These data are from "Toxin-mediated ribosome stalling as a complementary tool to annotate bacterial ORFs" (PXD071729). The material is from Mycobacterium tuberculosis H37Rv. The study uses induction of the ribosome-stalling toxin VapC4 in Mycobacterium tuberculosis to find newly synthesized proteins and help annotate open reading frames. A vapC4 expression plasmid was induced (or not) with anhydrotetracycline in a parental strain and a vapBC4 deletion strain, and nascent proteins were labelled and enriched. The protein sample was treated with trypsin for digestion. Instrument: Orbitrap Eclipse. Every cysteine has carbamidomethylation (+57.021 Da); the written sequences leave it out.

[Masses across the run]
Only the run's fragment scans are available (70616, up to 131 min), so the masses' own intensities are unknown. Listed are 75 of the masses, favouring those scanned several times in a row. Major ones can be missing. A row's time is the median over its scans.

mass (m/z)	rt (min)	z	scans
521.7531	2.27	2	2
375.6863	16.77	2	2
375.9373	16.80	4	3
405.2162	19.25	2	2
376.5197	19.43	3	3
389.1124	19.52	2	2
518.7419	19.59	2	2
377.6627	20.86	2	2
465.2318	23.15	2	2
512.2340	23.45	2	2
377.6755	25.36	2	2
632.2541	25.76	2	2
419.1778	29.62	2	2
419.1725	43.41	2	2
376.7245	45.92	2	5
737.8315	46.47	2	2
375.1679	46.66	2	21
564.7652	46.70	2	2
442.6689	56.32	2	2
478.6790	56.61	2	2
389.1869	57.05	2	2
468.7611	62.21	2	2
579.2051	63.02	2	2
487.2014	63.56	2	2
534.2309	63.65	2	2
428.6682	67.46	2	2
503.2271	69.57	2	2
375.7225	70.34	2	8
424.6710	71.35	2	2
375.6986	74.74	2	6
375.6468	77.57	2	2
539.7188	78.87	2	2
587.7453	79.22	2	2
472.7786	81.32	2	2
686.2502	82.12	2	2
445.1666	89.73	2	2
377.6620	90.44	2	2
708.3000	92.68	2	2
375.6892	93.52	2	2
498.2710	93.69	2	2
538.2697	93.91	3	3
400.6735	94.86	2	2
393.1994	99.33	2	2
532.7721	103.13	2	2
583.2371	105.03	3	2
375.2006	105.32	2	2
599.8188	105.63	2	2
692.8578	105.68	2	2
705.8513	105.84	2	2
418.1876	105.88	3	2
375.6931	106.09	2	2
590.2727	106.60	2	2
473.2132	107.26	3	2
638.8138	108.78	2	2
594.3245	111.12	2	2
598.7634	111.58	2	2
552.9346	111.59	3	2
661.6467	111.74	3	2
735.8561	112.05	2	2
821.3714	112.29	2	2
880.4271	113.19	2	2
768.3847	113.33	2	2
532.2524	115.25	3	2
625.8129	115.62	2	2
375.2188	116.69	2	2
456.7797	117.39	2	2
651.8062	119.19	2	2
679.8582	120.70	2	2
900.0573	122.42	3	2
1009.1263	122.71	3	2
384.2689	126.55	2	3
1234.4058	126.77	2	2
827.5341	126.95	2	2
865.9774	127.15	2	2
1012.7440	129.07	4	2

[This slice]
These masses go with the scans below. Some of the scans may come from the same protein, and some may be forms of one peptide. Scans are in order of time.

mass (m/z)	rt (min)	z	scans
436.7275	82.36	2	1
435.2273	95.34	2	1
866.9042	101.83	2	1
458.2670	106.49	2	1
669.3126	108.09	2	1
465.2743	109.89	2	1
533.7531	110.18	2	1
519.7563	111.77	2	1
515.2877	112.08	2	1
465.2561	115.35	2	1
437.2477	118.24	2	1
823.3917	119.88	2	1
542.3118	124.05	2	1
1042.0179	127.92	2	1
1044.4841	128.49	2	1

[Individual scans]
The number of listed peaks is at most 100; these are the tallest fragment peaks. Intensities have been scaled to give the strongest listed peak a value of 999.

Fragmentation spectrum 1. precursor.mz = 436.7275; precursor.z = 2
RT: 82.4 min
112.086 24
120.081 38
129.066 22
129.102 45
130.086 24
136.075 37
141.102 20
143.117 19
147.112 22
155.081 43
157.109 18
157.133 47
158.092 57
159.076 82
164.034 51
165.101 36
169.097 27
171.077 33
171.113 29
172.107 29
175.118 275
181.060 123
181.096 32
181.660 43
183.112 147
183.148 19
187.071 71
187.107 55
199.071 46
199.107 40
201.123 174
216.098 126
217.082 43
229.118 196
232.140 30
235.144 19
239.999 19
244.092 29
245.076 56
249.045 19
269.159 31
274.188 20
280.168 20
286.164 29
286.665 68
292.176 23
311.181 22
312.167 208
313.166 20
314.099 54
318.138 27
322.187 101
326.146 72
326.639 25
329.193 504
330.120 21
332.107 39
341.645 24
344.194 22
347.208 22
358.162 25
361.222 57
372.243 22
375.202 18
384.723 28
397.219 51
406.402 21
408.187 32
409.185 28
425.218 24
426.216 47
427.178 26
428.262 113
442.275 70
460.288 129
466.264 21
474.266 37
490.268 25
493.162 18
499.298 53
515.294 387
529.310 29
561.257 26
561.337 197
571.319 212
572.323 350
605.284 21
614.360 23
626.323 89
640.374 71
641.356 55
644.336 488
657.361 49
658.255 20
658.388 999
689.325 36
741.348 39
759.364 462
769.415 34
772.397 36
Fragment assignments: 175.118: y1, 232.140: y2, 329.193: y3, 428.262: y4, 515.294: y5, 644.336: y6, 759.364: y7, 229.118: b2, 358.162: b3, 157.109: y1-H2O, 158.092: y1-NH3, 311.181: y3-H2O, 312.167: y3-NH3, 626.323: y6-H2O, 741.348: y7-H2O, 427.178: b4-H2O, 201.123: a2, 314.099: int. DES-H2O, 332.107: int. DES, 112.086: immonium R-NH3
Candidate sequences:
* LDESVPGR, 99%
Protein: L-aspartate oxidase (nadB, P9WJJ9)

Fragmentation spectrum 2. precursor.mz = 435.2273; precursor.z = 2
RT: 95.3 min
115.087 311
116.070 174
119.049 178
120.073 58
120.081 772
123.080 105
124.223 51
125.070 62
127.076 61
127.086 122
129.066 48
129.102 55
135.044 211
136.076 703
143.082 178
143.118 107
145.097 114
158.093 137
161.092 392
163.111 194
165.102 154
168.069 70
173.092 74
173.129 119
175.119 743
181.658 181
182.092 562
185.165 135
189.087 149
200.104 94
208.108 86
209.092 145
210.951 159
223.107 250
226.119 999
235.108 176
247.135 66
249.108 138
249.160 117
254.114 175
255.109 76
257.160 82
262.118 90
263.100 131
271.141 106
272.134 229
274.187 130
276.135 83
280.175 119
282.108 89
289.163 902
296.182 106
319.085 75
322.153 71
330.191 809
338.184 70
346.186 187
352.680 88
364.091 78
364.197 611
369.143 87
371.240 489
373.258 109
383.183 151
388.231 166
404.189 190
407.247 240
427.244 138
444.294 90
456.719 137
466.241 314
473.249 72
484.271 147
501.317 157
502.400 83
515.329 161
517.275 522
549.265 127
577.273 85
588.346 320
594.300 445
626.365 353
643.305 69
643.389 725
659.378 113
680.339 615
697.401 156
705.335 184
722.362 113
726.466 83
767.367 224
Fragment assignments: no assignments
Candidate sequences: not identified

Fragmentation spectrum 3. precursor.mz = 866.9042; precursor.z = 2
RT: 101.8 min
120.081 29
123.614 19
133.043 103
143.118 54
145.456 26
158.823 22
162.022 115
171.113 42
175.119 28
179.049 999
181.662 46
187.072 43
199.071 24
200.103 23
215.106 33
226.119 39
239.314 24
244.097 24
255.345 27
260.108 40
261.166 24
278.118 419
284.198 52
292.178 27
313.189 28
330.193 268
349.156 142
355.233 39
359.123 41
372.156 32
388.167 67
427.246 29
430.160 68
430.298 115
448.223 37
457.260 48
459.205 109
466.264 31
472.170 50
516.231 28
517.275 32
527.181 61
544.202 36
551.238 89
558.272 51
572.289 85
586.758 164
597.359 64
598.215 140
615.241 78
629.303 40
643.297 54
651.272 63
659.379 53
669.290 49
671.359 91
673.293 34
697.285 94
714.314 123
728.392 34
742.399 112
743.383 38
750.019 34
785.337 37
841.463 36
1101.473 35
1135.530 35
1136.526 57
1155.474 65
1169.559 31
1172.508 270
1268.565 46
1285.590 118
Fragment assignments: 179.049: y1, 278.118: y2, 349.156: y3, 448.223: y4, 244.097: b3, 359.123: b4, 430.160: b5, 544.202: b6, 615.241: b7, 714.314: b8, 1101.473: b11, 1172.508: b12, 1285.590: b13, 260.108: y2-H2O, 743.383: y7-NH3, 527.181: b6-NH3, 598.215: b7-NH3, 697.285: b8-NH3, 1155.474: b12-NH3, 1268.565: b13-NH3, 143.118: int. AV-CO, 171.113: int. AV, 187.072: int. AD, 200.103: int. QA, 284.198: int. ALV, 313.189: int. QAL, 372.156: int. DANA, 388.167: int. CVQ, 459.205: int. CVQA, 133.043: immonium C(cam)
Candidate sequences:
* GADDANAVCVQALVAVC, 99%
Protein: L-aspartate oxidase (nadB, P9WJJ9)

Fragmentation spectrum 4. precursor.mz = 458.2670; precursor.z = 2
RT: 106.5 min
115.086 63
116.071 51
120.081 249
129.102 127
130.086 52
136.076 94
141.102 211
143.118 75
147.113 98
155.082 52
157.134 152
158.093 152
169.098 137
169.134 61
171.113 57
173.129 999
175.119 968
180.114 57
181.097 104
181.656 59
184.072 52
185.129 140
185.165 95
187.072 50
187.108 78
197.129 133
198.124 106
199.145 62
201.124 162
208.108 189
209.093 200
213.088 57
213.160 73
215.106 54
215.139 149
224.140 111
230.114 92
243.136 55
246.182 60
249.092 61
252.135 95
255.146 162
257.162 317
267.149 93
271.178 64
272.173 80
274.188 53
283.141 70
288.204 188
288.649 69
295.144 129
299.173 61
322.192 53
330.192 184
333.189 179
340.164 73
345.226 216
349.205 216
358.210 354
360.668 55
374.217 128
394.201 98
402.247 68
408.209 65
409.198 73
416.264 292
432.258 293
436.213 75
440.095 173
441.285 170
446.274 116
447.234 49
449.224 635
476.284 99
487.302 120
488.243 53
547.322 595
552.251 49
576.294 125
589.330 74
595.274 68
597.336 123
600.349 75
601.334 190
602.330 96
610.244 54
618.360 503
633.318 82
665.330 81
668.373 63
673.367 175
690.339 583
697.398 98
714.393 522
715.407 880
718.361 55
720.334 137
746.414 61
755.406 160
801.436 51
Fragment assignments: 175.119: y1, 288.204: y2, 446.274: y4, 547.322: y5, 618.360: y6, 715.407: y7, 358.210: y7 2+, 201.124: b2, 158.093: y1-NH3, 271.178: y2-NH3, 600.349: y6-H2O, 601.334: y6-NH3, 697.398: y7-H2O, 349.205: y7-H2O 2+, 173.129: a2
Candidate sequences:
* SIPATASIR, 99%
Protein: Delta(24)-sterol reductase (Rv3719, O69686)

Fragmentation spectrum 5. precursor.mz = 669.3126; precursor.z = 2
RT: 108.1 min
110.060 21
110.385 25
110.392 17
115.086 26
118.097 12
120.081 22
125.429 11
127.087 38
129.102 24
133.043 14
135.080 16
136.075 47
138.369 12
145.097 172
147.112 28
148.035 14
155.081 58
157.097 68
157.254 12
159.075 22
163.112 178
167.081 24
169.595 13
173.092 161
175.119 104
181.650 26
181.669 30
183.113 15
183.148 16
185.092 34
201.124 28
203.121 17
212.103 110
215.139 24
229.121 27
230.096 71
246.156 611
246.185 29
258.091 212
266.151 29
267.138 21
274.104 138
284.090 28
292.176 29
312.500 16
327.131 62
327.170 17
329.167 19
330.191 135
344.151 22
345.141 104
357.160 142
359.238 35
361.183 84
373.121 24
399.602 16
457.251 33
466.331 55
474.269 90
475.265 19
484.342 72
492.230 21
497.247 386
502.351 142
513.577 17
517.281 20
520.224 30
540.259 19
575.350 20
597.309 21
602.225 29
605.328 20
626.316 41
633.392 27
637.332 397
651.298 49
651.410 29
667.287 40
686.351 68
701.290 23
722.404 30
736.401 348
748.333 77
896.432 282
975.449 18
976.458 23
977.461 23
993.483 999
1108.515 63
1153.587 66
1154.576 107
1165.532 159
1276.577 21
Fragment assignments: 175.119: y1, 246.156: y2, 361.183: y3, 474.269: y4, 637.332: y5, 736.401: y6, 896.432: y7, 993.483: y8, 497.247: y8 2+, 1108.515: y9, 1165.532: y10, 173.092: b2, 345.141: b4, 602.225: b6, 701.290: b7, 976.458: y8-NH3, 155.081: b2-H2O, 212.103: b3-H2O, 327.131: b4-H2O, 145.097: a2, 159.075: int. TG, 201.124: int. LD-CO, 229.121: int. LD, 230.096: int. PC-CO, 258.091: int. PC, 274.104: int. TGD, 357.160: int. PCV, 373.121: int. DPC, 520.224: int. PCVY, 748.333: int. PCVYLD, 133.043: immonium C(cam), 136.075: immonium Y, 977.461: y8-NH3 isotope
Candidate sequences:
* ATGDPCVYLDAR, 99%
Protein: L-aspartate oxidase (nadB, P9WJJ9)

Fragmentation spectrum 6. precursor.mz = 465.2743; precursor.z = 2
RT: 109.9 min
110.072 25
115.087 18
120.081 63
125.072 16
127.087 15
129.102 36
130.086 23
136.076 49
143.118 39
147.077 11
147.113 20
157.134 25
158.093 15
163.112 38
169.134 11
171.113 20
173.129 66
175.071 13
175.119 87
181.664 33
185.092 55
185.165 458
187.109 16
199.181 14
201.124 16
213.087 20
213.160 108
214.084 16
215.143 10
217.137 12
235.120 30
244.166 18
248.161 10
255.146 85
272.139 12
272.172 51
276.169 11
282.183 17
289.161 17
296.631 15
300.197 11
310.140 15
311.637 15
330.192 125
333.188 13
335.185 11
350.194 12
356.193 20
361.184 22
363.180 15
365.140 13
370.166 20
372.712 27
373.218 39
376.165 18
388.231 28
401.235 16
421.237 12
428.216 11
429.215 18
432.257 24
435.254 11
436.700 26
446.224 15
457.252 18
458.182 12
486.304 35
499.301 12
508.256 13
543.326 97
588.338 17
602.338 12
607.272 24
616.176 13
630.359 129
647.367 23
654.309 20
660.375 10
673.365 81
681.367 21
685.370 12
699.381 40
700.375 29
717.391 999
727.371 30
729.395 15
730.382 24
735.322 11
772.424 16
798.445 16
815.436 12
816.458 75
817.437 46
Fragment assignments: 175.119: y1, 272.172: y2, 373.218: y3, 486.304: y4, 543.326: y5, 630.359: y6, 717.391: y7, 816.458: y8, 213.160: b2, 158.093: y1-NH3, 255.146: y2-NH3, 356.193: y3-NH3, 699.381: y7-H2O, 350.194: y7-H2O 2+, 798.445: y8-H2O, 282.183: b3-H2O, 185.165: a2, 143.118: int. GL-CO, 147.077: int. SS-CO, 171.113: int. GL, 175.071: int. SS, 187.109: int. VS
Candidate sequences:
* LVSSGLTPR, 99%
Protein: Putative cytochrome P450 126 (cyp126, P9WPN9)

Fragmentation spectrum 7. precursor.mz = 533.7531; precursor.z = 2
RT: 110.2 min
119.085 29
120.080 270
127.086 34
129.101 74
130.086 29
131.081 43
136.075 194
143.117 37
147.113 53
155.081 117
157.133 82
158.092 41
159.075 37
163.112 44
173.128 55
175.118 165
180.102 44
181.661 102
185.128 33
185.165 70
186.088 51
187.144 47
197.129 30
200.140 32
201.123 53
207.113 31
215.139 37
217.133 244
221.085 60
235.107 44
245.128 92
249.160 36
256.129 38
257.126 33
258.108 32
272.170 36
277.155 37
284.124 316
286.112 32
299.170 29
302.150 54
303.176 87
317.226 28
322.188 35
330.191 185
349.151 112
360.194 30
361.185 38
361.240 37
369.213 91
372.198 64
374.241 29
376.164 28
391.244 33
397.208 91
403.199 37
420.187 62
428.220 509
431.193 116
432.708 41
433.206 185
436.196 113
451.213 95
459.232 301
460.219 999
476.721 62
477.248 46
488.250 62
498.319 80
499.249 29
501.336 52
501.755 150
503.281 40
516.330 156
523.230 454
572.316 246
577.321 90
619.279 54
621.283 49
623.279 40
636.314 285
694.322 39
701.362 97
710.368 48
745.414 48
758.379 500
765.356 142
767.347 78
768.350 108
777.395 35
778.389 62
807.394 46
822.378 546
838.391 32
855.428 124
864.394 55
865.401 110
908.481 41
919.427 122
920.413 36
Fragment assignments: 175.118: y1, 436.196: y4, 523.230: y5, 636.314: y6, 765.356: y7, 822.378: y8, 919.427: y9, 460.219: y9 2+, 245.128: b2, 302.150: b3, 431.193: b4, 158.092: y1-NH3, 372.198: y4-CH4SO, 459.232: y5-CH4SO, 572.316: y6-CH4SO, 701.362: y7-CH4SO, 758.379: y8-CH4SO, 855.428: y9-CH4SO, 428.220: y9-CH4SO 2+, 451.213: y9-H2O 2+, 217.133: a2, 403.199: a4, 501.755: prec-CH4SO 2+, 284.124: int. PGE, 397.208: int. PGEI, 120.080: immonium F
Candidate sequences:
* FPGEISGGM[Oxidation]R, 99%
Protein: Probable ribonucleotide transport ATP-binding protein mkl (mkl, P9WQL5)

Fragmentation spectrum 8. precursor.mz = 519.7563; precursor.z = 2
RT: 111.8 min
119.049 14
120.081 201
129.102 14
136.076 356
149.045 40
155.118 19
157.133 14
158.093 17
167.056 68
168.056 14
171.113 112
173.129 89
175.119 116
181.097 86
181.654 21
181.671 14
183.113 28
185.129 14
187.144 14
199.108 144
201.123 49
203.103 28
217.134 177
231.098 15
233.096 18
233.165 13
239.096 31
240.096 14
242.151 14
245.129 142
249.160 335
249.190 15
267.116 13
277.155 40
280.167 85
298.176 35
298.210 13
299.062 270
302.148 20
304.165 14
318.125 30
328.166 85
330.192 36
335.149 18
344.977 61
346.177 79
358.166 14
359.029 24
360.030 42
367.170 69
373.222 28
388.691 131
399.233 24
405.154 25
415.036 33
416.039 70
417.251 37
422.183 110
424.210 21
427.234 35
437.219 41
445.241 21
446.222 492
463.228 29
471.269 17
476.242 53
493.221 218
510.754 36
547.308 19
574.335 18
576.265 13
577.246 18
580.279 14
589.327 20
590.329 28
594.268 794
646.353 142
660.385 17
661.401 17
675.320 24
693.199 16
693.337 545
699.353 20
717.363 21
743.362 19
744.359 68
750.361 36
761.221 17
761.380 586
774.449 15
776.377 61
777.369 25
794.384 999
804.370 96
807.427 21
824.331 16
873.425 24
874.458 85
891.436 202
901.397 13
Fragment assignments: 175.119: y1, 335.149: y2, 422.183: y3, 493.221: y4, 594.268: y5, 693.337: y6, 794.384: y7, 891.436: y8, 446.222: y8 2+, 245.129: b2, 346.177: b3, 445.241: b4, 158.093: y1-NH3, 318.125: y2-NH3, 405.154: y3-NH3, 577.246: y5-NH3, 675.320: y6-H2O, 776.377: y7-H2O, 388.691: y7-H2O 2+, 873.425: y8-H2O, 437.219: y8-H2O 2+, 328.166: b3-H2O, 427.234: b4-H2O, 217.134: a2, 417.251: a4, 510.754: prec-H2O 2+, 171.113: int. PT-CO, 173.129: int. TV-CO, 181.097: int. PT-H2O, 183.113: int. TV-H2O, 199.108: int. PT, 201.123: int. TV, 280.167: int. PTV-H2O, 298.176: int. PTV, 120.081: immonium F
Candidate sequences:
* FPTVTASCR, 99%
Protein: L-aspartate oxidase (nadB, P9WJJ9)

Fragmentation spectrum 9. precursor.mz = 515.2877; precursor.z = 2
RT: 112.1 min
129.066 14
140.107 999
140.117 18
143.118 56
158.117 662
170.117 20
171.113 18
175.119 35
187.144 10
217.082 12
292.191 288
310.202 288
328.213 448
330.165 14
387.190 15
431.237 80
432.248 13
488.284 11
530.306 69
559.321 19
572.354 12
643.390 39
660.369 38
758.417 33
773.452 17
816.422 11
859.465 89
Fragment assignments: 175.119: y1, 431.237: y5, 530.306: y6, 643.390: y7, 758.417: y8, 859.465: y9, 171.113: b2, 387.190: b4, 143.118: a2
Candidate sequences:
* AVTDLVGAGAR, 90%
Protein: L-aspartate oxidase (nadB, P9WJJ9)
Probably mixed in: GAELTAAELR [z=2] - 129.066: b2, 488.284: y4, 559.321: y5, 660.369: y6, 773.452: y7

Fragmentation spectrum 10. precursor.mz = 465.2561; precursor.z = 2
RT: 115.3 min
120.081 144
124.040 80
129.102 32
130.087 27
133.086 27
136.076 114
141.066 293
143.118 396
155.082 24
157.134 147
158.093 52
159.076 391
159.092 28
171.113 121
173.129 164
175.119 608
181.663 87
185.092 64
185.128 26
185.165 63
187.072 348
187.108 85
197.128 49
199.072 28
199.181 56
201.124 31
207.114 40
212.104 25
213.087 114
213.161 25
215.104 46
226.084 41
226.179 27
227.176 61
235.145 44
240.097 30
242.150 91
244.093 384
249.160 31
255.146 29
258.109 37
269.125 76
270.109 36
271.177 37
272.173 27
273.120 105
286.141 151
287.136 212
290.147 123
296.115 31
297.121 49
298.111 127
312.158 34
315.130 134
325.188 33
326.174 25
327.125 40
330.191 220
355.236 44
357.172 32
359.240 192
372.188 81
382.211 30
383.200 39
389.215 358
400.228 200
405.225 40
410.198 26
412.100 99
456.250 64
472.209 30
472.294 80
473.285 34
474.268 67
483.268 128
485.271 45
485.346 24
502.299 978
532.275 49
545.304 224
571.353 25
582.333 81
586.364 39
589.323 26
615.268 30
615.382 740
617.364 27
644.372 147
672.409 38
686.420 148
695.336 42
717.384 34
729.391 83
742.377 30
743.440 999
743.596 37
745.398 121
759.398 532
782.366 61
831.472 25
Fragment assignments: 175.119: y1, 290.147: y2, 389.215: y3, 502.299: y4, 615.382: y5, 686.420: y6, 743.440: y7, 187.072: b2, 244.093: b3, 315.130: b4, 158.093: y1-NH3, 273.120: y2-NH3, 372.188: y3-NH3, 485.271: y4-NH3, 226.084: b3-H2O, 297.121: b4-H2O, 159.076: a2, 287.136: a4, 456.250: prec-H2O 2+, 157.134: int. AI-CO, 185.128: int. AI, 185.165: int. LV-CO, 187.108: int. VD-CO, 199.181: int. IL-CO, 213.161: int. LV, 215.104: int. VD, 227.176: int. IL, 240.097: int. EGA-H2O, 242.150: int. GAI, 258.109: int. EGA, 355.236: int. GAIL
Candidate sequences:
* GEGAILVDR, 99%
Protein: L-aspartate oxidase (nadB, P9WJJ9)

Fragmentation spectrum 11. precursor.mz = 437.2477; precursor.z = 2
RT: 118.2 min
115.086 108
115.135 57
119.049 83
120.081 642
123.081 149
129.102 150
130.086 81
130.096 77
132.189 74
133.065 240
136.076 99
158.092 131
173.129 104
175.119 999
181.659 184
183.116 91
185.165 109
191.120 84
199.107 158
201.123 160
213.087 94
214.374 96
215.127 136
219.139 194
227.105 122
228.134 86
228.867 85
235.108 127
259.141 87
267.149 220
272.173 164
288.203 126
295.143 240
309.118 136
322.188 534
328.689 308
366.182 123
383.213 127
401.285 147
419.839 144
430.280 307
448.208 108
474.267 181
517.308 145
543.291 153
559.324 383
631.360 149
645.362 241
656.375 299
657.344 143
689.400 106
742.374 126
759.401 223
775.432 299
Fragment assignments: 175.119: y1, 288.203: y2, 401.285: y3, 645.362: y5, 759.401: y6, 228.134: b2, 158.092: y1-NH3, 742.374: y6-NH3
Candidate sequences:
* LNDEIIR with an M+1 precursor, 98%
Protein: CRISPR system endoribonuclease Csm6 (csm6, P71635)

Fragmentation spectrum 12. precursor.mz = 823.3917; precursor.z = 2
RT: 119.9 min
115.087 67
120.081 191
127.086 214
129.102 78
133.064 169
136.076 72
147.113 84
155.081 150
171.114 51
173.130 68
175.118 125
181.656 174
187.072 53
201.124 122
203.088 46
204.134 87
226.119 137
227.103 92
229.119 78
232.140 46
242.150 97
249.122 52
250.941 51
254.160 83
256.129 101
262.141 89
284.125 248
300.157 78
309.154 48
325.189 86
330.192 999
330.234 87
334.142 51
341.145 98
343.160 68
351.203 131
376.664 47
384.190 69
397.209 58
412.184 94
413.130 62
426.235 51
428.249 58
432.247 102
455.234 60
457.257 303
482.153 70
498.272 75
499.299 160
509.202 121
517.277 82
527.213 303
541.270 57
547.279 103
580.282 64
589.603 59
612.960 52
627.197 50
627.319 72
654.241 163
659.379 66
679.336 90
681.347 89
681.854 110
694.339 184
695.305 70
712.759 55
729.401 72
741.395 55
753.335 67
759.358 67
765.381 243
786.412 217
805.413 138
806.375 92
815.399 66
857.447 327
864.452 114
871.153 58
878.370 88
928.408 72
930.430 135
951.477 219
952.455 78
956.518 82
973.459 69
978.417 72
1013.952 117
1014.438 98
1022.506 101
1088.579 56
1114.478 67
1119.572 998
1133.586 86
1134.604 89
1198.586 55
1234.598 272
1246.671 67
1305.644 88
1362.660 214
Fragment assignments: 147.113: y1, 262.141: y2, 432.247: y4, 547.279: y5, 694.339: y6, 765.381: y7, 864.452: y8, 951.477: y9, 1022.506: y10, 1119.572: y11, 1234.598: y12, 1305.644: y13, 1362.660: y14, 155.081: b2, 284.125: b3, 341.145: b4, 412.184: b5, 527.213: b6, 695.305: b8, 129.102: y1-H2O, 509.202: b6-H2O, 127.086: a2, 256.129: a3, 384.190: a5, 334.142: int. AFD, 426.235: int. PASVA, 120.081: immonium F
Candidate sequences:
* GPEGADPASVAFDAVDK, 99%
Protein: Signal recognition particle receptor FtsY (ftsY, P9WGD9)

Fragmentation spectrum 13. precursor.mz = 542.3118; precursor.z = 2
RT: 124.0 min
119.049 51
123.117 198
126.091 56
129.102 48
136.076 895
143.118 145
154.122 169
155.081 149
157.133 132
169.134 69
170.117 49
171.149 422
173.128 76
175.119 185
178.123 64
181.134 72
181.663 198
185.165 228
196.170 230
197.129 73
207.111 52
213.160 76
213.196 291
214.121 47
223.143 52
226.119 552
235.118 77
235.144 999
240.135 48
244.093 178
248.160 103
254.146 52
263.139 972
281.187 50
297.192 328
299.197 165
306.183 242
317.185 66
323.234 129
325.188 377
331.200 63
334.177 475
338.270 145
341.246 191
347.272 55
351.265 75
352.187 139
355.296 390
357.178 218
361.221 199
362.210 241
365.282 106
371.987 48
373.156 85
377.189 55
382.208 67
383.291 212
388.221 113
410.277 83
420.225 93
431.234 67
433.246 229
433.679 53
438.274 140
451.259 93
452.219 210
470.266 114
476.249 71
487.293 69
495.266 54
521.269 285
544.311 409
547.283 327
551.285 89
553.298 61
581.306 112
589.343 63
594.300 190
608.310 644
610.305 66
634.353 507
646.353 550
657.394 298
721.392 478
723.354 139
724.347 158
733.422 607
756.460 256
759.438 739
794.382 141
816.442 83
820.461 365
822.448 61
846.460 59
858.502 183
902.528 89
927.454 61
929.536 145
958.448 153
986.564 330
Fragment assignments: 175.119: y1, 361.221: y3, 476.249: y4, 547.283: y5, 646.353: y6, 759.438: y7, 858.502: y8, 929.536: y9, 986.564: y10, 155.081: b2, 226.119: b3, 325.188: b4, 438.274: b5, 297.192: a4, 410.277: a5
Candidate sequences:
* PGAVLVADSVR, 99%
Protein: pH-sensitive adenylate cyclase Rv1264 (Rv1264, P9WMU9)

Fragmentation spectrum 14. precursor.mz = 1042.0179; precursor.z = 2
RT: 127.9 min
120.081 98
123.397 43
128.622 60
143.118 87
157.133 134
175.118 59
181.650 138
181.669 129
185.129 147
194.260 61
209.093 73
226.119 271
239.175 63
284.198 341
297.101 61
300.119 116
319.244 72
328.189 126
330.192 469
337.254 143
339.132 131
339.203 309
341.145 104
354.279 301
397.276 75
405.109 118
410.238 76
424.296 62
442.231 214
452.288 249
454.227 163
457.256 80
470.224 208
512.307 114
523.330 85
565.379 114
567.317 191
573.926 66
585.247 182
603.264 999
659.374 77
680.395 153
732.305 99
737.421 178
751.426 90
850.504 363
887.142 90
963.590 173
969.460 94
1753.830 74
Fragment assignments: 603.264: y6, 732.305: y7, 185.129: b2, 284.198: b3, 512.307: b5, 737.421: b7, 850.504: b8, 963.590: b9, 585.247: y6-H2O, 157.133: a2, 300.119: int. PDS, 328.189: int. VLD, 339.203: int. PQI, 341.145: int. DPQ, 405.109: int. CDE, 452.288: int. PQII, 454.227: int. LDPQ, 470.224: int. PDSGL
Candidate sequences:
* ALVLDPQIILCDEPDSGLD, 99%
Protein: Probable ribonucleotide transport ATP-binding protein mkl (mkl, P9WQL5)

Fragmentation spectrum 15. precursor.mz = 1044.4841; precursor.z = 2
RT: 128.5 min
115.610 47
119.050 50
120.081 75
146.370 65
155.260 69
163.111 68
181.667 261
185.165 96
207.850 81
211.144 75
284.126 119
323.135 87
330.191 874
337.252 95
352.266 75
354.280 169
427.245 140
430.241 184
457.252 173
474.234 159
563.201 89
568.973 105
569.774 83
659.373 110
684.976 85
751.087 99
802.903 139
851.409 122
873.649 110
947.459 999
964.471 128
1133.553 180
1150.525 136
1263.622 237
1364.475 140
Fragment assignments: no assignments
Candidate sequences: no peptide assigned

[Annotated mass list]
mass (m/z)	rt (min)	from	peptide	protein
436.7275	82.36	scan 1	LDESVPGR	nadB
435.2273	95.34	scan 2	unknown	-
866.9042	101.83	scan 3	GADDANAVCVQALVAVC	nadB
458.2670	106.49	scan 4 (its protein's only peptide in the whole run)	SIPATASIR	Delta(24)-sterol reductase (O69686) (rests on one peptide)
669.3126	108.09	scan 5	ATGDPCVYLDAR	nadB
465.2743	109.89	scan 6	LVSSGLTPR	cyp126
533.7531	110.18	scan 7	FPGEISGGM[Oxidation]R	mkl
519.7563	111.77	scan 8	FPTVTASCR	nadB
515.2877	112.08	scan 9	AVTDLVGAGAR	nadB
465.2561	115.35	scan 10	GEGAILVDR	nadB
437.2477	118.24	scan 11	LNDEIIR with an M+1 precursor	csm6
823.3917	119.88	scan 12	GPEGADPASVAFDAVDK	ftsY
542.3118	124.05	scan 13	PGAVLVADSVR	Rv1264
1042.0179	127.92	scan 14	ALVLDPQIILCDEPDSGLD	mkl
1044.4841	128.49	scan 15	unknown	-

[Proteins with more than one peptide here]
- Scans 1, 3, 5, 8, 9 and 10: 6 peptides of L-aspartate oxidase (nadB, P9WJJ9). These scans cover residues 97-115, 255-263, 294-305, 314-322 and 511-527 of its 527 residues.
- Scans 7 and 14: 2 peptides of Probable ribonucleotide transport ATP-binding protein mkl (mkl, P9WQL5). These scans cover residues 160-169 and 177-195 of its 359 residues.